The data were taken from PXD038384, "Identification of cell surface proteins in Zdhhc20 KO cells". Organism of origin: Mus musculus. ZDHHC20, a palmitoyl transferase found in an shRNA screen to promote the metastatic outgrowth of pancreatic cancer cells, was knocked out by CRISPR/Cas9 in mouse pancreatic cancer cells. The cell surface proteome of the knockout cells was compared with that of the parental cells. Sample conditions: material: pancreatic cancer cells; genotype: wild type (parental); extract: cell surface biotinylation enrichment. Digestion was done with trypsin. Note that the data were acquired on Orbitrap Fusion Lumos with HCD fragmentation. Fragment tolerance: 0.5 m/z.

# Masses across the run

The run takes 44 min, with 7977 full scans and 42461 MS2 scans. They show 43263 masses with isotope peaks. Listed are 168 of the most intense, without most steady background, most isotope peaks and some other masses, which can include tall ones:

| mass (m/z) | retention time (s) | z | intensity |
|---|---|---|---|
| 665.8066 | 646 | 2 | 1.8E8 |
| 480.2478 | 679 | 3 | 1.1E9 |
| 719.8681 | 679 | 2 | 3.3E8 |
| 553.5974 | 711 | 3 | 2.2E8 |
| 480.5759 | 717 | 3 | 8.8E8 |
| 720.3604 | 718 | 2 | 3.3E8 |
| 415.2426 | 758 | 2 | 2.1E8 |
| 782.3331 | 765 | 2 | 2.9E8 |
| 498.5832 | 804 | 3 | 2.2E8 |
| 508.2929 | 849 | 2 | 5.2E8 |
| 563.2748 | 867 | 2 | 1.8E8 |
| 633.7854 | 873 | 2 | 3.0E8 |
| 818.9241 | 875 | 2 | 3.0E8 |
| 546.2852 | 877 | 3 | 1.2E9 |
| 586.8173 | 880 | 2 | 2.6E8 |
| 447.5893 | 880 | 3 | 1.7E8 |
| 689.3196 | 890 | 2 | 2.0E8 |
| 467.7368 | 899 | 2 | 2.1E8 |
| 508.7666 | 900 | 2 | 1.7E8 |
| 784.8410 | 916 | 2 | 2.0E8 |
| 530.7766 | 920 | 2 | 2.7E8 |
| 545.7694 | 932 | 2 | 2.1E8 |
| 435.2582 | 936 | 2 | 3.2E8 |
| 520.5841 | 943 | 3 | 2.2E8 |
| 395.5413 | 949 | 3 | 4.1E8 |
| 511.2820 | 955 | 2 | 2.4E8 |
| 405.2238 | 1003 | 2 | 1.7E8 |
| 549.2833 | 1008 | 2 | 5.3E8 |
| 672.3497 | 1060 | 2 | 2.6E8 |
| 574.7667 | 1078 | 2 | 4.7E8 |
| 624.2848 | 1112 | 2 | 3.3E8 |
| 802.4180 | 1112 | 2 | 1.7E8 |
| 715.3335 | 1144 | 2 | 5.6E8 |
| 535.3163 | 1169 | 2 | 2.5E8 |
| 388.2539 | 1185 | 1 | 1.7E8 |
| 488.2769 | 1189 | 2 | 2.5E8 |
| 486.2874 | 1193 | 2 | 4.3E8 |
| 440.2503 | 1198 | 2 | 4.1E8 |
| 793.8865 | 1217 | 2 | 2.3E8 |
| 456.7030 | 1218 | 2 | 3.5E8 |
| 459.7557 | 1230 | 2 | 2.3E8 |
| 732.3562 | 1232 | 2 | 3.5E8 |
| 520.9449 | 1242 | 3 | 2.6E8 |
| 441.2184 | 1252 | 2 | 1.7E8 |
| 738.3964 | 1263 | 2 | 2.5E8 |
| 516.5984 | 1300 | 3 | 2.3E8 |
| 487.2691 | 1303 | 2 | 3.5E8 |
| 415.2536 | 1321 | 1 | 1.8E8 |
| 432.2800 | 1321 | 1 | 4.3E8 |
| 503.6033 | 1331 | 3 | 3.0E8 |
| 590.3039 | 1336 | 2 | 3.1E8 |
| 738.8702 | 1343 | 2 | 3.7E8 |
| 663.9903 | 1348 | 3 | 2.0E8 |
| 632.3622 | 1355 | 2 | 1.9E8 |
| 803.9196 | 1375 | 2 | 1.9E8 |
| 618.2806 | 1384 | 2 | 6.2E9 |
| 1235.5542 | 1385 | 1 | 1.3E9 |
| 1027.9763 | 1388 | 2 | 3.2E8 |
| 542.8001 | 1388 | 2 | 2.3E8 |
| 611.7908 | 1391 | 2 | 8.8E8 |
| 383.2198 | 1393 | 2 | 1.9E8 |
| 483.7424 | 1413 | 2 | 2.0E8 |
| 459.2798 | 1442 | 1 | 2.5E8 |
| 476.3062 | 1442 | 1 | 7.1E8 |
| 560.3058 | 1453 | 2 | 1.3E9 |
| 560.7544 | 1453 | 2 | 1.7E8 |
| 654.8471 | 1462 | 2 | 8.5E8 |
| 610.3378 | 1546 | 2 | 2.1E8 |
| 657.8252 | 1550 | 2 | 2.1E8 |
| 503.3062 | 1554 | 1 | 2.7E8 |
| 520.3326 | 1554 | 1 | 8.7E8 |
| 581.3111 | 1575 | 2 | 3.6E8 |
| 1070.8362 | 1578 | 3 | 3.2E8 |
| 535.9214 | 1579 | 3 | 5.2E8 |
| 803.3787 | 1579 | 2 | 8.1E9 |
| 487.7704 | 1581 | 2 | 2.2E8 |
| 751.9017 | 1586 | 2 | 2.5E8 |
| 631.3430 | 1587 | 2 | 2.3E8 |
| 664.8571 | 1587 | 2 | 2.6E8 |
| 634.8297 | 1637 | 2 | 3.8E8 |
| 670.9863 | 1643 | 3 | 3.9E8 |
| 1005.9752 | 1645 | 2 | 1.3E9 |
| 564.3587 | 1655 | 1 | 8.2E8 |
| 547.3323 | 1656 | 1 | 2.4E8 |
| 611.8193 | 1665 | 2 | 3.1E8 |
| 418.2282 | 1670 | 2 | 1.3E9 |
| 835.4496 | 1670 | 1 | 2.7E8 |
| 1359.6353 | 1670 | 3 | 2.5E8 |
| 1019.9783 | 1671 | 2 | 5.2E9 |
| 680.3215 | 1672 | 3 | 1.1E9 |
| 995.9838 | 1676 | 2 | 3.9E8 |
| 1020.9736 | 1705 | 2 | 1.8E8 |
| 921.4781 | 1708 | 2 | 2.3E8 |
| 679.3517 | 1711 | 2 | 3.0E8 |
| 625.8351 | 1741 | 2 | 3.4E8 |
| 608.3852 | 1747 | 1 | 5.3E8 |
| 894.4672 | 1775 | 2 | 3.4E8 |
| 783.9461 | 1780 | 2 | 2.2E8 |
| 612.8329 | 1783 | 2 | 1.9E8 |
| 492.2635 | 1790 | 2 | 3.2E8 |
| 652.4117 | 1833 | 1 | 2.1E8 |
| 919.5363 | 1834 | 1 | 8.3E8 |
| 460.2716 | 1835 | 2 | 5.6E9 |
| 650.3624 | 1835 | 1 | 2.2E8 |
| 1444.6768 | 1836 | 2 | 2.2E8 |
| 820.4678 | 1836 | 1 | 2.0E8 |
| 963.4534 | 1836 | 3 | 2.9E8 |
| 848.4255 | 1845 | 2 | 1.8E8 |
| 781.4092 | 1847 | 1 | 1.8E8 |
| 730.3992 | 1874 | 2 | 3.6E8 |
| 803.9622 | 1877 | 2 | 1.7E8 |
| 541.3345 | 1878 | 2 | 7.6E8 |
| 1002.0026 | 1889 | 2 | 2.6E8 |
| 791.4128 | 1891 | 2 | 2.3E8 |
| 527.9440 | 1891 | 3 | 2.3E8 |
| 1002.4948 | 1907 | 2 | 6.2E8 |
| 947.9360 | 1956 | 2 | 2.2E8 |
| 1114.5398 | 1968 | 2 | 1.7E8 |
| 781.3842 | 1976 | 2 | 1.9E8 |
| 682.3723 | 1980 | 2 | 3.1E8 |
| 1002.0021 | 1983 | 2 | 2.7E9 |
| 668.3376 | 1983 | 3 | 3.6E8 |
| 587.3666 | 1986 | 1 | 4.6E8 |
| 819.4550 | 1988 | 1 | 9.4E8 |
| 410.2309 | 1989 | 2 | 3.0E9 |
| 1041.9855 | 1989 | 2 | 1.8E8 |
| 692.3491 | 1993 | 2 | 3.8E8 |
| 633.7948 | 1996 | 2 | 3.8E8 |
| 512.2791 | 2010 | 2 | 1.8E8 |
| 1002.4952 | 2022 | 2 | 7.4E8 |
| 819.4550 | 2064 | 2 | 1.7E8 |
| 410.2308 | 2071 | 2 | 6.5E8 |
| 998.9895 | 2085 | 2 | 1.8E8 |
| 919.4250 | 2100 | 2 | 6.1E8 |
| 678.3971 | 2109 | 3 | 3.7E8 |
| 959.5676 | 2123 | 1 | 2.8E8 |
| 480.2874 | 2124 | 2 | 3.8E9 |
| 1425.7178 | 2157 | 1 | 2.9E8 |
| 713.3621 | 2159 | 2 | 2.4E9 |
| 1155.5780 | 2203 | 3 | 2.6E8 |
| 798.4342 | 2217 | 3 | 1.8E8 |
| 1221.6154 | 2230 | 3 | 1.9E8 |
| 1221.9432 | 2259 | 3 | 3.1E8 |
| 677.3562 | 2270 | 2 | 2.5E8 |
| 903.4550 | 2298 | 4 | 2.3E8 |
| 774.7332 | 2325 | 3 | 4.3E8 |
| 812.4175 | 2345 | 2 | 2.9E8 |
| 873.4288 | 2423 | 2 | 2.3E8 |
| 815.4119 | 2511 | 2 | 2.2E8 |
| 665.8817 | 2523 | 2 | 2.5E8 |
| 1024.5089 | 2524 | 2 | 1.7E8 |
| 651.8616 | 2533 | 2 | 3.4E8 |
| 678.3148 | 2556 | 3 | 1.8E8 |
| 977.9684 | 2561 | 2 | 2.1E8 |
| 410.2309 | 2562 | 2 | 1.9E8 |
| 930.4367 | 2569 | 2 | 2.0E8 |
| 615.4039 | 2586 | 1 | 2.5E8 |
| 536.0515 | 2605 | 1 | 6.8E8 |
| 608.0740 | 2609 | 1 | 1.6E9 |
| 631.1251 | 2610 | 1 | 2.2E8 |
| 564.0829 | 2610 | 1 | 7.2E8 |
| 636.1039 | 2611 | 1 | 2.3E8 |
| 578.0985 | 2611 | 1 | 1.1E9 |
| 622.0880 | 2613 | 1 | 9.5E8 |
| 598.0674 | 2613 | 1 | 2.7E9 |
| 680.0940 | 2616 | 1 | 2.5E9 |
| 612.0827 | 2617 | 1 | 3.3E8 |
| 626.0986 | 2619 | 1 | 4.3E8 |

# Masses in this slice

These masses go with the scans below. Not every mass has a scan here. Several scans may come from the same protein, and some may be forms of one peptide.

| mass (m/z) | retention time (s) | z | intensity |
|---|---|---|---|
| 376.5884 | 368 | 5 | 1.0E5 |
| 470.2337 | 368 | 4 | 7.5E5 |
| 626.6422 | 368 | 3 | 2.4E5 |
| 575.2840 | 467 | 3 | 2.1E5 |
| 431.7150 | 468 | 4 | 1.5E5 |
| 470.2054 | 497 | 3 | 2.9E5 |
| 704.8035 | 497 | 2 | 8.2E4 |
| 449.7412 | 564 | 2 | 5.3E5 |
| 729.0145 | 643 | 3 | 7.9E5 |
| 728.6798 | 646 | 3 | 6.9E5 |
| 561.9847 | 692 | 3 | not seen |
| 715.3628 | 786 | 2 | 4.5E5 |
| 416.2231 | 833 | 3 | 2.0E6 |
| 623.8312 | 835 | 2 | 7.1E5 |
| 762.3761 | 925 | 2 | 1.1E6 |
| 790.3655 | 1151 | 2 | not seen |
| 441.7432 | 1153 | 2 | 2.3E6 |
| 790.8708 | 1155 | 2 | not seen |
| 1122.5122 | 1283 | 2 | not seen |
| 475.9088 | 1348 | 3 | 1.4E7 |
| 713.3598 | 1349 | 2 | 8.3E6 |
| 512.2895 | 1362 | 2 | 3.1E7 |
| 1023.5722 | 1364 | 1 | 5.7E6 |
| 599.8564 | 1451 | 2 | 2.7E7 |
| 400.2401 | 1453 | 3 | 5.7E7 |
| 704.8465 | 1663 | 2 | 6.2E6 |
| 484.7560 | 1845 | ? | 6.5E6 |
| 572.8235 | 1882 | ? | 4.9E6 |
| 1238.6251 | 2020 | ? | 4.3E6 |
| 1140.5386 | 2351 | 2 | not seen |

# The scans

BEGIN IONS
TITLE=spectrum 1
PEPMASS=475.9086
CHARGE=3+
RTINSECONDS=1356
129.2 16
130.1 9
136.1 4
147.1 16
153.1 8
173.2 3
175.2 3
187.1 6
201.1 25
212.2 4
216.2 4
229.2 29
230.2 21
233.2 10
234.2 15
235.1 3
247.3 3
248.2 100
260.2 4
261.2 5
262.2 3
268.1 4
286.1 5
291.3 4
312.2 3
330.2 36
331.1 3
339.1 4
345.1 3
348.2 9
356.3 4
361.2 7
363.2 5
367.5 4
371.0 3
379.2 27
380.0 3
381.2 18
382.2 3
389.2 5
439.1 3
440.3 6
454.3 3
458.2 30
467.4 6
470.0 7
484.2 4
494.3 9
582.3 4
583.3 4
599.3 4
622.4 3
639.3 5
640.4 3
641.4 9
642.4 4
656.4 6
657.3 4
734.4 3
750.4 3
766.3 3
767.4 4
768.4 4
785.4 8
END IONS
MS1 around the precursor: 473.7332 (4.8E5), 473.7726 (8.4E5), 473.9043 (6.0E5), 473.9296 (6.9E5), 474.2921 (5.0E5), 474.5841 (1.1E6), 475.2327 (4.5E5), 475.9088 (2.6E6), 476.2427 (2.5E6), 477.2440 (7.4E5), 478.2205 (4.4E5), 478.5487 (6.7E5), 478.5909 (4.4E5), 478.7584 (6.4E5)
Annotation: y1 +K at 147.1, y2 +S at 234.2, y3 +F at 381.2, y4 +I at 494.3, y5 +F at 641.4, b3 +QRA at 356.3, b4 +Q at 484.2, b5 +D at 599.3, b6 +G at 656.4, b7 +E at 785.4, y1-H2O at 129.2, y3-H2O at 363.2, b2-NH3 at 268.1, b5-NH3 at 582.3, y3 isotope at 382.2, y5 isotope at 642.4
Call: QRAQDGEFIFSK (prob. 99%)

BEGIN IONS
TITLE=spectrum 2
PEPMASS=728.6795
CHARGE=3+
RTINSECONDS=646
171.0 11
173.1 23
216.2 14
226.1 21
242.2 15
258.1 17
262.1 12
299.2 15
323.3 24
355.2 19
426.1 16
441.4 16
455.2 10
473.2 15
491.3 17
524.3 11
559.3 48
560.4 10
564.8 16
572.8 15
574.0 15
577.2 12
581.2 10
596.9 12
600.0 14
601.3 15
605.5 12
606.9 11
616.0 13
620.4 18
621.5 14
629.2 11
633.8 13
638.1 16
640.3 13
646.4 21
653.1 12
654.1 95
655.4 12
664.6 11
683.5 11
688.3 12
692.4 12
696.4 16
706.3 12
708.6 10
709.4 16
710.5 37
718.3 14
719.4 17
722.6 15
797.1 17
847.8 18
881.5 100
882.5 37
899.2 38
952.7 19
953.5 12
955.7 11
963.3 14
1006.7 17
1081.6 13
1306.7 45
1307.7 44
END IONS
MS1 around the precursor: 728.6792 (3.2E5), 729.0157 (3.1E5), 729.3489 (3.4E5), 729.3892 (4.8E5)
Annotation: y2 +DK at 262.1, y5 +PAE at 559.3, y8 +PPK at 881.5, y8 2+ at 441.4, y9 +A at 952.7, y10 +E at 1081.6, y11 2+ +Q at 605.5, y12 +P at 1306.7, y12 2+ at 654.1, y13 2+ +Q at 718.3, y15 2+ +AS at 797.1, y16 2+ +T at 847.8, y17 2+ +C at 899.2, y19 2+ +GA at 963.3, y20 2+ +S at 1006.7, b2 +AT at 173.1, b6 at 491.3, b3-H2O at 242.2, b4-H2O at 299.2, b6-H2O at 473.2, y5 isotope at 560.4, y8 isotope at 882.5, y9 isotope at 953.5, y12 isotope at 1307.7
Call: ATSGACTASQPQEAPPKPAEDK (prob. 99%)

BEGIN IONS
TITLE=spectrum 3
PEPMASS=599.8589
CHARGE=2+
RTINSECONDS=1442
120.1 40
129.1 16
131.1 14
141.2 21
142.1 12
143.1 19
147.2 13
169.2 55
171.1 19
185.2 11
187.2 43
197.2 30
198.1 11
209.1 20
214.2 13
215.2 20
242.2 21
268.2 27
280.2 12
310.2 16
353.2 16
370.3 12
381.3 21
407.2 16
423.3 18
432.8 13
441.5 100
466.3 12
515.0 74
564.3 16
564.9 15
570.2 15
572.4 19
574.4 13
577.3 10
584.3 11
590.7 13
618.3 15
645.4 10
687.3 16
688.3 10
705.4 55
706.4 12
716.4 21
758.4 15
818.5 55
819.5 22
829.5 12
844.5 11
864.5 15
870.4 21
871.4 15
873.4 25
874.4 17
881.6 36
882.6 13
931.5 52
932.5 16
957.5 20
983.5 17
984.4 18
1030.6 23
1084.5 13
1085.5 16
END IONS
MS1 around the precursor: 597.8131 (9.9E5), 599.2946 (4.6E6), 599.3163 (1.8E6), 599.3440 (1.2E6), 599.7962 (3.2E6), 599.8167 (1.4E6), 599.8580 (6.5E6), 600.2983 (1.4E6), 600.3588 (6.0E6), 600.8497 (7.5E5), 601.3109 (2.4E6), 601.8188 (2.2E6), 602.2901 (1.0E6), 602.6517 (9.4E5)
Annotation: y1 +K at 147.2, y5 at 618.3, y6 +S at 705.4, y7 +L at 818.5, y8 +L at 931.5, y9 +V at 1030.6, b2 +AP at 169.2, b3 +V at 268.2, b4 +L at 381.3, y1-H2O at 129.1, y6-H2O at 687.3, a2 at 141.2, y6 2+ or a4 at 353.2, y8 2+ or a5 at 466.3, y6 isotope at 706.4, y7 isotope at 819.5, y8 isotope at 932.5
Call: APVLLSSLDRK (prob. 90%)

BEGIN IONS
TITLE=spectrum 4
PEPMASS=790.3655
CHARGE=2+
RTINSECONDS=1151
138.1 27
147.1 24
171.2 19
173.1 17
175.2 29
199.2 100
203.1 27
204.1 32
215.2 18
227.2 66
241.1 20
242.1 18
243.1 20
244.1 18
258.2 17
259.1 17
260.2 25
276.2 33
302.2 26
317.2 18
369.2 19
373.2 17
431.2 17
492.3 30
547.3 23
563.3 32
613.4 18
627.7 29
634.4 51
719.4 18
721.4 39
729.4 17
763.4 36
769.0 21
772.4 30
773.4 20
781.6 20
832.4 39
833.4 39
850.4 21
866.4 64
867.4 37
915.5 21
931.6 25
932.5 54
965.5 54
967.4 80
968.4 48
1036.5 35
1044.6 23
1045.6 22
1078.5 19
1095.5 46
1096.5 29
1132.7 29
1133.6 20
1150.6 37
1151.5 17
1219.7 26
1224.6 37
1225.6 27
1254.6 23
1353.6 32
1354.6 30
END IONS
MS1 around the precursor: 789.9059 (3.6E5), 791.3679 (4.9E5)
Annotation: y1 +R at 175.2, y2 +T at 276.2, y4 +SE at 492.3, y5 +A at 563.3, y6 +A at 634.4, y7 +E at 763.4, y8 +C at 866.4, y9 +T at 967.4, y10 +Q at 1095.5, y11 +E at 1224.6, y12 +E at 1353.6, b2 +LL at 227.2, b5 +EEQ at 613.4, y2-H2O at 258.2, y10-NH3 at 1078.5, a2 at 199.2, p-H2O 2+ at 781.6, y8 isotope at 867.4, y9 isotope at 968.4, y10 isotope at 1096.5, y11 isotope at 1225.6, y12 isotope at 1354.6
Call: LLEEQTCEAASETR (prob. 99%)

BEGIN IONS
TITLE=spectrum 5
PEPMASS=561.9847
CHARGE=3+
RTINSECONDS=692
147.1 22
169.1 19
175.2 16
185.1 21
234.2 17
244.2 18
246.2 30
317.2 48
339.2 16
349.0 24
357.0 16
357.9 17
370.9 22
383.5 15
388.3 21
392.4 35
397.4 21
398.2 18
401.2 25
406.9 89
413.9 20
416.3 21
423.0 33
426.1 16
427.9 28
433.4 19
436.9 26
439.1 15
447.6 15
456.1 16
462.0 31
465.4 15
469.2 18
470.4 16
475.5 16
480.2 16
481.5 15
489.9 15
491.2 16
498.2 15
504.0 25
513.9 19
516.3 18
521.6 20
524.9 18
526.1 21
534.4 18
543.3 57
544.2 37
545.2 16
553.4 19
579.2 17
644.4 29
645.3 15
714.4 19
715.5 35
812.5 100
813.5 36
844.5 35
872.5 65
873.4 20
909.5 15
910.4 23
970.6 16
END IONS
Annotation: y1 +K at 147.1, y2 +S at 234.2, y5 +PLV at 543.3, y6 +T at 644.4, y7 +A at 715.5, y8 +P at 812.5, y8 2+ at 406.9, y10 +SA at 970.6, y11 2+ +A at 521.6, b6 at 714.4, b6 2+ at 357.9, b7 2+ +S at 401.2, b8 +A at 872.5, b8 2+ at 436.9, b8-H2O 2+ at 427.9, y6 isotope at 645.3, y8 isotope at 813.5, b8 isotope at 873.4
Call: KREQTASAPATPLVSK (prob. 99%)

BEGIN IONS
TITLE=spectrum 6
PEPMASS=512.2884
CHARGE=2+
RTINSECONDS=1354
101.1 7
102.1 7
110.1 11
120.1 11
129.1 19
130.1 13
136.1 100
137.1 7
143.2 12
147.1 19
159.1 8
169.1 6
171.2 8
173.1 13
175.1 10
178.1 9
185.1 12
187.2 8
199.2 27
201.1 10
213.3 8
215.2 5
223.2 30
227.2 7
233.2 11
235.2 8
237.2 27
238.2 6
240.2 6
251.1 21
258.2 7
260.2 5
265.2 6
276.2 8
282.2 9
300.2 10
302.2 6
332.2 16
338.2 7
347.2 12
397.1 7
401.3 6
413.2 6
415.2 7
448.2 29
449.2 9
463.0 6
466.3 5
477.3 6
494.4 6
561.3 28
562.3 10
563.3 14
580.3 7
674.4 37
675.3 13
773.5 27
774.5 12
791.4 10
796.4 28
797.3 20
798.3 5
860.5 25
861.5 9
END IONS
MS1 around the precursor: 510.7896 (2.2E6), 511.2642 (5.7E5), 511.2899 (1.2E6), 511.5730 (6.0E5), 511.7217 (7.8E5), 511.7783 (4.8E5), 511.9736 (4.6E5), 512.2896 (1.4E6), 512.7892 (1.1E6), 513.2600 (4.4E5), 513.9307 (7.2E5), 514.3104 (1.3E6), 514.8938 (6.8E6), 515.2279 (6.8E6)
Annotation: y1 +K at 147.1, y2 +E at 276.2, y3 +A at 347.2, y4 +T at 448.2, y5 +I at 561.3, y6 +L at 674.4, y7 +V at 773.5, y8 +S at 860.5, b2 +YS at 251.1, y1-H2O at 129.1, y2-H2O at 258.2, b3-H2O at 332.2, a2 at 223.2, y4 isotope at 449.2, y5 isotope at 562.3, y6 isotope at 675.3, y7 isotope at 774.5, y8 isotope at 861.5
Call: YSVLITAEK (prob. 99%)

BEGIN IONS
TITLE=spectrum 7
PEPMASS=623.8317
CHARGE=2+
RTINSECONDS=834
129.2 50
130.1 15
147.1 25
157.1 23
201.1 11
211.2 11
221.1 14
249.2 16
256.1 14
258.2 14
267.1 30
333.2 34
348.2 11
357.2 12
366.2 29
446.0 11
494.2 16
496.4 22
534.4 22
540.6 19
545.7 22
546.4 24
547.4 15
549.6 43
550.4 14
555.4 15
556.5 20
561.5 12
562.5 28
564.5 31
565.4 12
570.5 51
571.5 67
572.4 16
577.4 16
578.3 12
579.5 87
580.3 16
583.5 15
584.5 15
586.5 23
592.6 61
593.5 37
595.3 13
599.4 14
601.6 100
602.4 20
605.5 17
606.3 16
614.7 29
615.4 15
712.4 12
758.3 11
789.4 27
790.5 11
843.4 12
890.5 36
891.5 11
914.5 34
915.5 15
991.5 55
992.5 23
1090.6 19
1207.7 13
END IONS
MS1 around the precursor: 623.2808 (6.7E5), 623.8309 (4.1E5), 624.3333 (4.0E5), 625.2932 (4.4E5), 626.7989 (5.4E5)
Annotation: y1 +K at 147.1, y2 +W at 333.2, y6 at 789.4, y7 +T at 890.5, y7 2+ at 446.0, y8 +T at 991.5, y8 2+ at 496.4, y9 +V at 1090.6, y10 2+ +V at 595.3, b2 +GV at 157.1, b3 +V at 256.1, b4 +T at 357.2, b9 at 914.5, a2 at 129.2, y6 isotope at 790.5, y7 isotope at 891.5, b9 isotope at 915.5, y8 isotope at 992.5
Call: GVVTTGQRDWK (prob. 99%)

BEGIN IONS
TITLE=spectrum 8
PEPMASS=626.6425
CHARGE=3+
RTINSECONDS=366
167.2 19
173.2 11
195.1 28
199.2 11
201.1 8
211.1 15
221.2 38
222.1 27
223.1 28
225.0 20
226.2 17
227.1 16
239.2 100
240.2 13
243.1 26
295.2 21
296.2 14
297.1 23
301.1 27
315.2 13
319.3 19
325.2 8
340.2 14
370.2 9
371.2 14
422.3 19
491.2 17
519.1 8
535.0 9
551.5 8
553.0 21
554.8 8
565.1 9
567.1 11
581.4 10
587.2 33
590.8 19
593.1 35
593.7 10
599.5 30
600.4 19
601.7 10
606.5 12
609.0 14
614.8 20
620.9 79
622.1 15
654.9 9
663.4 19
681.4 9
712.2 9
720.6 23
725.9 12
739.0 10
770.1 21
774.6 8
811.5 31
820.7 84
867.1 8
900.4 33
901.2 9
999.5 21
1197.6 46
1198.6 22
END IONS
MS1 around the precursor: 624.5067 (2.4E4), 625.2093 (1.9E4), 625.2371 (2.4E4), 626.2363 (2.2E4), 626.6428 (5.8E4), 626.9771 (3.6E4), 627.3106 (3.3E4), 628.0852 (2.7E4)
Annotation: y3 +GDK at 319.3, y5 +GD at 491.2, y9 at 900.4, y10 +V at 999.5, y12 +PT at 1197.6, y12 2+ at 599.5, y14 2+ +NK at 720.6, y15 2+ +V at 770.1, y16 2+ +T at 820.7, y17 3+ +H at 593.1, b2 +TH at 239.2, b3 +T at 340.2, b6 +VNK at 681.4, y16-H2O 2+ at 811.5, b2-H2O at 221.2, a2 at 211.1, y3-H2O or y9 3+ at 301.1, b11-H2O 2+ or b5 at 553.0, y13 2+ or b6-H2O at 663.4, p-H2O 3+ at 620.9, y9 isotope at 901.2, y12 isotope at 1198.6
Call: THTVNKPTVGSQHGDGDK (prob. 99%)

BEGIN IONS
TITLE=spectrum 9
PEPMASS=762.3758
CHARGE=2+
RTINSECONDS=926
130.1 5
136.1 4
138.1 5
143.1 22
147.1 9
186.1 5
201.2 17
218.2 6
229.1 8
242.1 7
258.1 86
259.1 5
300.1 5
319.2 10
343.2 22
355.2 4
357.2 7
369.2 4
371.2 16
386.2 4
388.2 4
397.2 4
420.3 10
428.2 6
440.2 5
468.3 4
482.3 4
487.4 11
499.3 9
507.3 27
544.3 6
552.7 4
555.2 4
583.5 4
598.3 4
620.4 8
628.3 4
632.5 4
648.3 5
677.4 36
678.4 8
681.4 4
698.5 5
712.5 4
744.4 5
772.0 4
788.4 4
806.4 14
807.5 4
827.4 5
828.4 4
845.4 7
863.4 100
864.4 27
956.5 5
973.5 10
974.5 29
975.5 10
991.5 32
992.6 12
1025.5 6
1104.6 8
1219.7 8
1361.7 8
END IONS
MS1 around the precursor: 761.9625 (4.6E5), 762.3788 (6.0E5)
Annotation: nothing assigned
Call: no reliable match

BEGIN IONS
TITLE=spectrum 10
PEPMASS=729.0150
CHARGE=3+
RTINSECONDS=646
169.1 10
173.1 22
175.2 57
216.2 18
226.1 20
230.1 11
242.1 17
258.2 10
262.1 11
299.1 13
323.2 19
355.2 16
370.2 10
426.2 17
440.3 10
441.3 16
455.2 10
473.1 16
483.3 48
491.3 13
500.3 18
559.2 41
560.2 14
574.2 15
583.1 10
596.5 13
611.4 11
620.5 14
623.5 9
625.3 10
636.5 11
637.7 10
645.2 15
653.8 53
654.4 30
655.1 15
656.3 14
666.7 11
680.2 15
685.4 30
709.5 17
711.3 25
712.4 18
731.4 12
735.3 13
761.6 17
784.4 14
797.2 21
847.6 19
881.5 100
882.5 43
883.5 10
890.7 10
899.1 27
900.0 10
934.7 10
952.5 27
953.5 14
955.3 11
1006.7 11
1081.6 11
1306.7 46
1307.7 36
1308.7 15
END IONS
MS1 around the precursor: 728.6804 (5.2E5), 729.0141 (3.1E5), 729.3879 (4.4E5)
Annotation: y2 +DK at 262.1, y5 +PAE at 559.2, y7 +PK at 784.4, y8 +P at 881.5, y8 2+ at 441.3, y9 +A at 952.5, y10 +E at 1081.6, y12 +PQ at 1306.7, y12 2+ at 653.8, y14 2+ +SQ at 761.6, y15 2+ +A at 797.2, y16 2+ +T at 847.6, y17 2+ +C at 899.1, y18 2+ +A at 934.7, y18 3+ at 623.5, y20 2+ +SG at 1006.7, b2 +AT at 173.1, b6 at 491.3, b3-H2O at 242.1, b4-H2O at 299.1, b5-H2O at 370.2, b7-H2O at 574.2, y5 isotope at 560.2, y8 isotope at 882.5, y9 isotope at 953.5, y12 isotope at 1307.7
Call: ATSGACTASQPQEAPPKPAEDK picked at isotope +1 (prob. 99%)

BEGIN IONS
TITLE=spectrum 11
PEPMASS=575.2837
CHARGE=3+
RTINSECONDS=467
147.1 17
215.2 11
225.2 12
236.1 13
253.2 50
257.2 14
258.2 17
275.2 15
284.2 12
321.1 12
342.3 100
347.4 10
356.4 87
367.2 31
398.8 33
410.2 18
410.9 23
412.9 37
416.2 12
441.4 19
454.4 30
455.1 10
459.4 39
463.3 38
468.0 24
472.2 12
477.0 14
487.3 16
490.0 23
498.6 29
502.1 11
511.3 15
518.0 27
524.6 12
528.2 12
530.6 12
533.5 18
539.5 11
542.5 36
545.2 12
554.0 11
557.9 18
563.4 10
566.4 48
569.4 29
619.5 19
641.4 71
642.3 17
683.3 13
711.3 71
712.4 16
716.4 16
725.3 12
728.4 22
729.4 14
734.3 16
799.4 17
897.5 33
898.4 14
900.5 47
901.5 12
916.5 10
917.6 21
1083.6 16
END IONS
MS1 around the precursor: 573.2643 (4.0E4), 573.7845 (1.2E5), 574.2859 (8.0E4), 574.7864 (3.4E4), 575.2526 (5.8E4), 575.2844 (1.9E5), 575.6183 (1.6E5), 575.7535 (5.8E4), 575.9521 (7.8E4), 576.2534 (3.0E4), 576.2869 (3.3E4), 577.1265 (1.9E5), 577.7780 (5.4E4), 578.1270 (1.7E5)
Annotation: y2 +QK at 275.2, y4 +PD at 487.3, y6 +PG at 641.4, y7 +S at 728.4, y8 +A at 799.4, y9 +T at 900.5, b6 at 711.3, b6 2+ at 356.4, b7 2+ +L at 412.9, b8 2+ +T at 463.3, b10 +AS at 1083.6, b10 2+ at 542.5, b12 2+ +PG at 619.5, b14 2+ +PD at 725.3, y2-H2O at 257.2, y2-NH3 at 258.2, b8-H2O 2+ at 454.4, b9-H2O 2+ at 490.0, b10-H2O 2+ at 533.5, b14-H2O 2+ at 716.4, y1 or a2 at 147.1, p-H2O 3+ at 569.4, y6 isotope at 642.3, b6 isotope at 712.4, y9 isotope at 901.5
Call: SSRENHLTASPGPDQK (prob. 99%)

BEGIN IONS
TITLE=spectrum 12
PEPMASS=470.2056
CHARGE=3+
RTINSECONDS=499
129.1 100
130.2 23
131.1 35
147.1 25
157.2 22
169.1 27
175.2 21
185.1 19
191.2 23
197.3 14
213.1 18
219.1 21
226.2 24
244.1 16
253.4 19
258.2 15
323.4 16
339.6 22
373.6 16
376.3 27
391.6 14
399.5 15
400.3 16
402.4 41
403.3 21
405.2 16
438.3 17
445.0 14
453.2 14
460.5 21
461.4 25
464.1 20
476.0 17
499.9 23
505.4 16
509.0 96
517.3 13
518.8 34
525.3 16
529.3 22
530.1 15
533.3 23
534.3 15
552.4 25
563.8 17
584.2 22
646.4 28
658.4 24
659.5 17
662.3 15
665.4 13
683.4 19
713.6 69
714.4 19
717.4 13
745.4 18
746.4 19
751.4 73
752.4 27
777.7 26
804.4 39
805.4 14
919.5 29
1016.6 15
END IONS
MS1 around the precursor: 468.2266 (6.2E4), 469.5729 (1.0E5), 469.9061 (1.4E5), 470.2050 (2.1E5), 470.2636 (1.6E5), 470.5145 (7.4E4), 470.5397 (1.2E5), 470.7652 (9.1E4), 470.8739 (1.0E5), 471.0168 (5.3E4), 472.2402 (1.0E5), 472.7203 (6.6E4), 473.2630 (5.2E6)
Annotation: y1 +K at 147.1, y3 +VR at 402.4, y4 +D at 517.3, y5 +E at 646.4, y6 +A at 717.4, y7 +S at 804.4, y8 +D at 919.5, y8 2+ at 460.5, y9 +P at 1016.6, y9 2+ at 509.0, y10 2+ +S at 552.4, b2 +CD at 219.1, y1-H2O at 129.1, a2 at 191.2, y7 isotope at 805.4
Call: CDSSPDSAEDVRK (prob. 99%)

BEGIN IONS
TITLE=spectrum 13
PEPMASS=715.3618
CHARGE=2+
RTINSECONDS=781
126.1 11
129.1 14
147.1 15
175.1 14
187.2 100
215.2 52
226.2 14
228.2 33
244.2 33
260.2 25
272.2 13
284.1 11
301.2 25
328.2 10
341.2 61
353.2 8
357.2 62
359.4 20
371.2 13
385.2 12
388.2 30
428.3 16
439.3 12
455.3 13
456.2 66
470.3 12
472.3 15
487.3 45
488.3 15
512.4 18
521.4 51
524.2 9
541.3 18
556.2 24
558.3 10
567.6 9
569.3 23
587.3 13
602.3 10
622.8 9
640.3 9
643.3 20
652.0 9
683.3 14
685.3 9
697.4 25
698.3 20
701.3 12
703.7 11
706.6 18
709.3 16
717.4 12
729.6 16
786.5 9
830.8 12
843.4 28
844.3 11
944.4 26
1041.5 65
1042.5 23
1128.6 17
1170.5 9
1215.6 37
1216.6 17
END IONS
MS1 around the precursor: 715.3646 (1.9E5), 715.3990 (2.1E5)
Annotation: y1 +K at 147.1, y2 +P at 244.2, y3 +P at 341.2, y4 +N at 455.3, y6 +ET at 685.3, y7 +T at 786.5, y8 +G at 843.4, y9 +T at 944.4, y10 +P at 1041.5, y10 2+ at 521.4, y11 +S at 1128.6, y12 +S at 1215.6, b2 +TL at 215.2, b6 at 587.3, y1-H2O at 129.1, y2-H2O at 226.2, b3-H2O at 284.1, b4-H2O at 371.2, b6-H2O at 569.3, a2 at 187.2, a8 at 717.4, p-H2O 2+ at 706.6, y8 isotope at 844.3, y10 isotope at 1042.5, y12 isotope at 1216.6
Call: TLSSPTGTETNPPK (prob. 99%)

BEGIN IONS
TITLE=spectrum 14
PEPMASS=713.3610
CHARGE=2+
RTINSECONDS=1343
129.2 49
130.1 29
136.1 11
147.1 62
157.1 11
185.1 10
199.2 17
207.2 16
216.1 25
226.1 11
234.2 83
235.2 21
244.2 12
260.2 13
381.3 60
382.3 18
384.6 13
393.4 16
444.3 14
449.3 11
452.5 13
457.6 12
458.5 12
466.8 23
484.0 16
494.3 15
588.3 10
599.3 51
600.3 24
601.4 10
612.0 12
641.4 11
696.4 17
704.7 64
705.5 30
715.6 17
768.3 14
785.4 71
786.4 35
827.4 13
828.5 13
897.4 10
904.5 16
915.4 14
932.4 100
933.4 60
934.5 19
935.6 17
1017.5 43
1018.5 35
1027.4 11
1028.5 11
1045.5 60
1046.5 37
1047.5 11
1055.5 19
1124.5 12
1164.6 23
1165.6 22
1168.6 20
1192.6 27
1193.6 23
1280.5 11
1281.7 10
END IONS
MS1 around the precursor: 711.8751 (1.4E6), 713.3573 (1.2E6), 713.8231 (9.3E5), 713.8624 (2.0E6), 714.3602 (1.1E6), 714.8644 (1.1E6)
Same neutral mass as scan 1, at another charge and at about the same time. Shared peaks include scan 1's b5, b7, y1, y2, y3, y4 and y5.
Annotation: y1 +K at 147.1, y2 +S at 234.2, y3 +F at 381.3, y4 +I at 494.3, y5 +F at 641.4, y7 +GE at 827.4, b5 at 599.3, b7 +GE at 785.4, b7 2+ at 393.4, b8 +F at 932.4, b9 +I at 1045.5, b10 +F at 1192.6, y1-H2O at 129.2, y2-H2O at 216.1, b7-NH3 at 768.3, b8-NH3 at 915.4, b9-H2O at 1027.4, a8 at 904.5, p-H2O 2+ at 704.7, y3 isotope at 382.3, b5 isotope at 600.3, b7 isotope at 786.4, b8 isotope at 933.4, b9 isotope at 1046.5, b10 isotope at 1193.6
Call: QRAQDGEFIFSK (prob. 95%)

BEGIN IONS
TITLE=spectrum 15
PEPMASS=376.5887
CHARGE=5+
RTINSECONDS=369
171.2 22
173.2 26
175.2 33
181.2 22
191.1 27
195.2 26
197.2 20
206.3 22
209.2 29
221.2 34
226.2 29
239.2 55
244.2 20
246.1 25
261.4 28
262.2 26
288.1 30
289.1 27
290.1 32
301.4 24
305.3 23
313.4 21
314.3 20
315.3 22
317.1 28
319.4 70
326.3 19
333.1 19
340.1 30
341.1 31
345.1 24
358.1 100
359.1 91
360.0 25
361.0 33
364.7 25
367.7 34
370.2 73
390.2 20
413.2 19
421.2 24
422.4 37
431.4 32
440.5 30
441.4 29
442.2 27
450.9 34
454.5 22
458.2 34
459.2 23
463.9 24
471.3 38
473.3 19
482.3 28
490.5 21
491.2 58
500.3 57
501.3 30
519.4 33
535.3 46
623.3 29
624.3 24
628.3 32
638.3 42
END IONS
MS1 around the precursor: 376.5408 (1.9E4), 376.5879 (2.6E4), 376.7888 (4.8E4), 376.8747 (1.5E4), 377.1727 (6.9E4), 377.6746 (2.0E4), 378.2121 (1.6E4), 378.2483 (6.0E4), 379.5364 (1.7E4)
Annotation: y2 +DK at 262.2, y5 +GDG at 491.2, y6 +H at 628.3, y9 2+ +GSQ at 450.9, y10 2+ +V at 500.3, b2 +TH at 239.2, b3 +T at 340.1, b8 2+ at 440.5, y2-H2O at 244.2, y5-H2O at 473.3, b2-H2O at 221.2, b4-H2O at 421.2, b5-H2O at 535.3
Call: THTVNKPTVGSQHGDGDK picked at isotope +1 (prob. 99%)

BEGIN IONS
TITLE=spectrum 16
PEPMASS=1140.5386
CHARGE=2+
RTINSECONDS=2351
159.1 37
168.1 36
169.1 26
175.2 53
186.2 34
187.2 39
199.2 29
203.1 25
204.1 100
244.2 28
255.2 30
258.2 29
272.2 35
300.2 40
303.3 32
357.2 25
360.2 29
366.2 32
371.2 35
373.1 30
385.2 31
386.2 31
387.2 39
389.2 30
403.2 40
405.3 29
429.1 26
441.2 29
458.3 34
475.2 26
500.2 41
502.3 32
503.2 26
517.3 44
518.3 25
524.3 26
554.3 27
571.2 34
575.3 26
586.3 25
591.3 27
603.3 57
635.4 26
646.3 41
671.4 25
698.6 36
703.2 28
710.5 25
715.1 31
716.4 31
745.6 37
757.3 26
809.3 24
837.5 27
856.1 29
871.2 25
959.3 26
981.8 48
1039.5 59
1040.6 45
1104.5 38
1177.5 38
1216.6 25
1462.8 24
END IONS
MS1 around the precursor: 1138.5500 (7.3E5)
Annotation: y4 at 517.3, y5 +E at 646.3, y9 at 1104.5, y12 +TEQ at 1462.8, y17 2+ at 1039.5, b2 +CV at 203.1, b4 +VS at 389.2, y2-H2O at 258.2, y6-NH3 at 757.3, b4-H2O at 371.2, b5-H2O at 500.2, a2 at 175.2, W immonium at 159.1
Call: CVVSEWITEQGSWQEIQEK picked at isotope +1 (prob. 90%)

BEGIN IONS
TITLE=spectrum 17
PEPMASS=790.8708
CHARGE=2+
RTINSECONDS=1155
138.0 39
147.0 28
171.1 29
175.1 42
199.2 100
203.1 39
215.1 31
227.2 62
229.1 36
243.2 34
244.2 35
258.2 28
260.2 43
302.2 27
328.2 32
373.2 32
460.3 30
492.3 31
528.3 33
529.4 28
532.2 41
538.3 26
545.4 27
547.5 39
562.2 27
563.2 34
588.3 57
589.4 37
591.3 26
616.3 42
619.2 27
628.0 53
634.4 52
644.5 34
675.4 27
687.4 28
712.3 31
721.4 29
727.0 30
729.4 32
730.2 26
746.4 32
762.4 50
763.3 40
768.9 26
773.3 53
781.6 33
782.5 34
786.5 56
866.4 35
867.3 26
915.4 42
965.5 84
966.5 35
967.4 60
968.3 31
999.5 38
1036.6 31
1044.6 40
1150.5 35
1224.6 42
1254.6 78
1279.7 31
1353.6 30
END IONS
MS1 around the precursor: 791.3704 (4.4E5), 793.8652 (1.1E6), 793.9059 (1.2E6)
Annotation: y1 +R at 175.1, y4 +SET at 492.3, y5 +A at 563.2, y6 +A at 634.4, y8 +CE at 866.4, y9 +T at 967.4, y11 +EQ at 1224.6, y12 +E at 1353.6, b2 +LL at 227.2, y2-H2O at 258.2, y5-H2O at 545.4, a2 at 199.2, a3 at 328.2, p-H2O 2+ at 781.6, y9 isotope at 968.3
Call: LLEEQTCEAASETR picked at isotope +1 (prob. 99%)

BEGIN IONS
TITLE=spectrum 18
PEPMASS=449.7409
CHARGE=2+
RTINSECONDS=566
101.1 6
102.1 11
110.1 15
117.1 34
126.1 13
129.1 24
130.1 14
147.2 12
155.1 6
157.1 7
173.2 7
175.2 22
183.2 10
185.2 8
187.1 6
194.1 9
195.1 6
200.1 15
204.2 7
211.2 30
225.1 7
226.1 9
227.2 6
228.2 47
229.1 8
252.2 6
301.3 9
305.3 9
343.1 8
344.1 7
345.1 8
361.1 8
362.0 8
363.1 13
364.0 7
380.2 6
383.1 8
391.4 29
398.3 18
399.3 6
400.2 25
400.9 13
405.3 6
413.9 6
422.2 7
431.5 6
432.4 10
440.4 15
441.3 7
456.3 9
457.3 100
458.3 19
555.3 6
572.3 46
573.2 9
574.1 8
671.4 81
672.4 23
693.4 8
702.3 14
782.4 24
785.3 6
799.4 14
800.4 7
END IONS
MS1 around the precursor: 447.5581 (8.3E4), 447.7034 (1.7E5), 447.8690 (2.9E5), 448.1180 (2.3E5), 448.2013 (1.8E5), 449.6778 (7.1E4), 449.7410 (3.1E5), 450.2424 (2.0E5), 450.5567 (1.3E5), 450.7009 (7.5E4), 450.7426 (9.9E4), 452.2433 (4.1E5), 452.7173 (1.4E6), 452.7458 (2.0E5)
Annotation: y1 +R at 175.2, y3 +PQ at 400.2, y4 +G at 457.3, y5 +D at 572.3, y6 +V at 671.4, y7 +Q at 799.4, b2 +VQ at 228.2, y1-H2O at 157.1, y5-NH3 at 555.3, y7-NH3 at 782.4, b2-NH3 at 211.2, a2 at 200.1, y4 isotope at 458.3, y5 isotope at 573.2, y6 isotope at 672.4, y7 isotope at 800.4
Call: VQVDGPQR (prob. 99%)

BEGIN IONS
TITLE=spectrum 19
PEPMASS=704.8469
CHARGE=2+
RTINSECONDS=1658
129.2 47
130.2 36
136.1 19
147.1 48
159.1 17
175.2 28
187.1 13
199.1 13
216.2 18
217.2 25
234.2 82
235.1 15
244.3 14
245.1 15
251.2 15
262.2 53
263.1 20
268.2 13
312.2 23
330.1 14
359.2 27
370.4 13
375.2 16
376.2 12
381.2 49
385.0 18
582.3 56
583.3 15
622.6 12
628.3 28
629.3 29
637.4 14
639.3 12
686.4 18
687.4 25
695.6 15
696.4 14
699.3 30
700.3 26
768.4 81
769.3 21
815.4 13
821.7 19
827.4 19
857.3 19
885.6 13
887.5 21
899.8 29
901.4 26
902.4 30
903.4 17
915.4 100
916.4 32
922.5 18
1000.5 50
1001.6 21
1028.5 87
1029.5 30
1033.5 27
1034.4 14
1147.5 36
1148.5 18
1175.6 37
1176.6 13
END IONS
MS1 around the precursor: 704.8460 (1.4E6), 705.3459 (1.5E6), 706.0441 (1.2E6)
Against scan 1, this peptide measures about 17.02 Da lighter. The peaks in common include scan 1's y1, y2 and y3. Moved by the same mass: that scan's b5 to 582.3, b6 to 639.3, b7 to 768.4.
Annotation: y1 +K at 147.1, y2 +S at 234.2, y3 +F at 381.2, y7 at 827.4, b2 +[Gln->pyro-Glu]-QR at 268.2, b5 +AQD at 582.3, b6 +G at 639.3, b7 +E at 768.4, b8 +F at 915.4, b9 +I at 1028.5, b10 +F at 1175.6, y1-H2O at 129.2, y2-H2O at 216.2, b2-NH3 at 251.2, b5 isotope at 583.3, b7 isotope at 769.3, b8 isotope at 916.4, b9 isotope at 1029.5, b10 isotope at 1176.6
Call: [Gln->pyro-Glu]-QRAQDGEFIFSK (prob. 99%)

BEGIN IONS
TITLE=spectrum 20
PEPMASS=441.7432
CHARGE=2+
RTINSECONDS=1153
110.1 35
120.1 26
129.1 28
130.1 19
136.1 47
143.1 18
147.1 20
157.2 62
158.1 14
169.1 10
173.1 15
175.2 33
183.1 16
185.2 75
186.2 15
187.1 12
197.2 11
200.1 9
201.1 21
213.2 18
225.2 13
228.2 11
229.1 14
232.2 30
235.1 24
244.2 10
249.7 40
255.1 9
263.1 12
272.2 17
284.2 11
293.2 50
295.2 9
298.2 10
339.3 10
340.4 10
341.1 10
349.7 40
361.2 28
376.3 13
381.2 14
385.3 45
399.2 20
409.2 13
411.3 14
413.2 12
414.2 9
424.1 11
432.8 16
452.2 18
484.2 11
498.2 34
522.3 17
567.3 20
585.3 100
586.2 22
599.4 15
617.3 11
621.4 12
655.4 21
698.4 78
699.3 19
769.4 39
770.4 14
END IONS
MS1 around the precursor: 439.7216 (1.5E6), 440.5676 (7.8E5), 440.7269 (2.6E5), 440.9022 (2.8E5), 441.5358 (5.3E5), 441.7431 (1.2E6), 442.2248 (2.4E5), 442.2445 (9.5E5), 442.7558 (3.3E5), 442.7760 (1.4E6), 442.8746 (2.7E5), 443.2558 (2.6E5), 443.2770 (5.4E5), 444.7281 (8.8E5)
Annotation: y1 +R at 175.2, y2 +G at 232.2, y3 +E at 361.2, y4 +H at 498.2, y4 2+ at 249.7, y5 +S at 585.3, y5 2+ at 293.2, y6 +L at 698.4, y6 2+ at 349.7, y7 +A at 769.4, b2 +LA at 185.2, b3 +L at 298.2, b5 +SH at 522.3, y5-H2O at 567.3, a2 at 157.2, b4 or y7 2+ at 385.3, p-H2O 2+ at 432.8, H immonium at 110.1, y5 isotope at 586.2, y6 isotope at 699.3, y7 isotope at 770.4
Call: LALSHEGR (prob. 99%)

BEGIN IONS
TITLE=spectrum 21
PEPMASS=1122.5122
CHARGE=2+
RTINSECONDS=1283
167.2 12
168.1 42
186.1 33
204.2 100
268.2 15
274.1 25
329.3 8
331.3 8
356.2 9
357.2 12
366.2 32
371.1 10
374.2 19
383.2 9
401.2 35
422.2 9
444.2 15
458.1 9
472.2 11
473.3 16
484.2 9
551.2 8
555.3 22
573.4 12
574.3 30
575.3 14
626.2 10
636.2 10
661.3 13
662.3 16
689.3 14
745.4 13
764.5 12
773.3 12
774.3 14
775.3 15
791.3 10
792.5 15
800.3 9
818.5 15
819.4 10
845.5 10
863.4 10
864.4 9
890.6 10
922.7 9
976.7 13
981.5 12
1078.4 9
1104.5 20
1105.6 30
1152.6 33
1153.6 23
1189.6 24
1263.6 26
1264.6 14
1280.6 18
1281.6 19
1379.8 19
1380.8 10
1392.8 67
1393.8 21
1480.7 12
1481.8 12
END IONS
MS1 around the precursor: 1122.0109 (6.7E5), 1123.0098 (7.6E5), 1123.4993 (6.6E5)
Annotation: y3 +QVK at 374.2, y4 +V at 473.3, y5 +T at 574.3, y6 +D at 689.3, y7 +E at 818.5, y8 +Y at 981.5, y10 +GN at 1152.6, y11 +Q at 1280.6, y12 +V at 1379.8, y13 +T at 1480.7, y18 2+ at 976.7, y3-H2O at 356.2, y3-NH3 at 357.2, y11-NH3 at 1263.6, b3-H2O at 274.1, b4-H2O at 371.1, b5-H2O at 458.1, y5 isotope at 575.3, y7 isotope at 819.4, y10 isotope at 1153.6, y11-NH3 isotope at 1264.6, y12 isotope at 1380.8, y13 isotope at 1481.8
Call: CSTPSTDATVQGNYEDTVQVK picked at isotope +1 (prob. 99%)

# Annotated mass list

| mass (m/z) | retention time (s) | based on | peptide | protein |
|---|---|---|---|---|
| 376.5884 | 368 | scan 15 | THTVNKPTVGSQHGDGDK picked at isotope +1 | Cobll1 |
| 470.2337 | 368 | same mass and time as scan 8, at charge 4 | THTVNKPTVGSQHGDGDK | Cobll1 |
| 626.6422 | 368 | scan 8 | THTVNKPTVGSQHGDGDK | Cobll1 |
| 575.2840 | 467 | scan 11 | SSRENHLTASPGPDQK | Cobll1 |
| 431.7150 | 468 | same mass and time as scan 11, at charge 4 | SSRENHLTASPGPDQK | Cobll1 |
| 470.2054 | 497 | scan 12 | CDSSPDSAEDVRK | AHSG of Bos taurus, a contaminant |
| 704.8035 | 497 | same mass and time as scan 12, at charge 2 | CDSSPDSAEDVRK | AHSG of Bos taurus, a contaminant |
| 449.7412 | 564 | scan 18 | VQVDGPQR | Crim1 |
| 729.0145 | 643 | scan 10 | ATSGACTASQPQEAPPKPAEDK picked at isotope +1 | Clptm1 |
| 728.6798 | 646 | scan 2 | ATSGACTASQPQEAPPKPAEDK | Clptm1 |
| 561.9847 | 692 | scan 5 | KREQTASAPATPLVSK | Cobll1 |
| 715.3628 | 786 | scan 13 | TLSSPTGTETNPPK | Cobll1 |
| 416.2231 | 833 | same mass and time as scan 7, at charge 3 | GVVTTGQRDWK | Ptgfrn |
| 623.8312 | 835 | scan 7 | GVVTTGQRDWK | Ptgfrn |
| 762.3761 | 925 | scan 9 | not assigned | - |
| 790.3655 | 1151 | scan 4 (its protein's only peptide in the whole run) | LLEEQTCEAASETR | Akap8 (rests on one peptide) |
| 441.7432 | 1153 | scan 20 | LALSHEGR | Ptgfrn |
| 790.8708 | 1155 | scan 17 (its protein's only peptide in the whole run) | LLEEQTCEAASETR picked at isotope +1 | Akap8 (rests on one peptide) |
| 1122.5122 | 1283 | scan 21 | CSTPSTDATVQGNYEDTVQVK picked at isotope +1 | Ptgfrn |
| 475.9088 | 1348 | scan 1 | QRAQDGEFIFSK | Ptgfrn |
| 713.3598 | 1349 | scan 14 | QRAQDGEFIFSK | Ptgfrn |
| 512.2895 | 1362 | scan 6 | YSVLITAEK | Ptgfrn |
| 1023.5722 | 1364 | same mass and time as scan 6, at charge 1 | YSVLITAEK | Ptgfrn |
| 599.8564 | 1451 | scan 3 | APVLLSSLDRK | Ptgfrn |
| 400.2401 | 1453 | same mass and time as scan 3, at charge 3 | APVLLSSLDRK | Ptgfrn |
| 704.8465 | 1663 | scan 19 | [Gln->pyro-Glu]-QRAQDGEFIFSK | Ptgfrn |
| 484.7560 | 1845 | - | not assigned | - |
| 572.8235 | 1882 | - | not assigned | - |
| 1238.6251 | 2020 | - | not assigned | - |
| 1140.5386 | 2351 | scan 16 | CVVSEWITEQGSWQEIQEK picked at isotope +1 | Ptgfrn |

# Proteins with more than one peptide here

- Scans 1, 3, 6, 7, 14, 16, 19, 20 and 21: 7 peptides of Prostaglandin F2 receptor negative regulator (Ptgfrn, Q9WV91). These scans cover residues 119-139, 197-204, 247-265, 481-492, 583-591 and 742-763 of its 879 residues.
- Scans 5, 8, 11, 13 and 15: 4 peptides of Cordon-bleu protein-like 1 (Cobll1, Q3UMF0). These scans cover residues 294-309, 657-672, 894-907 and 1169-1186 of its 1273 residues.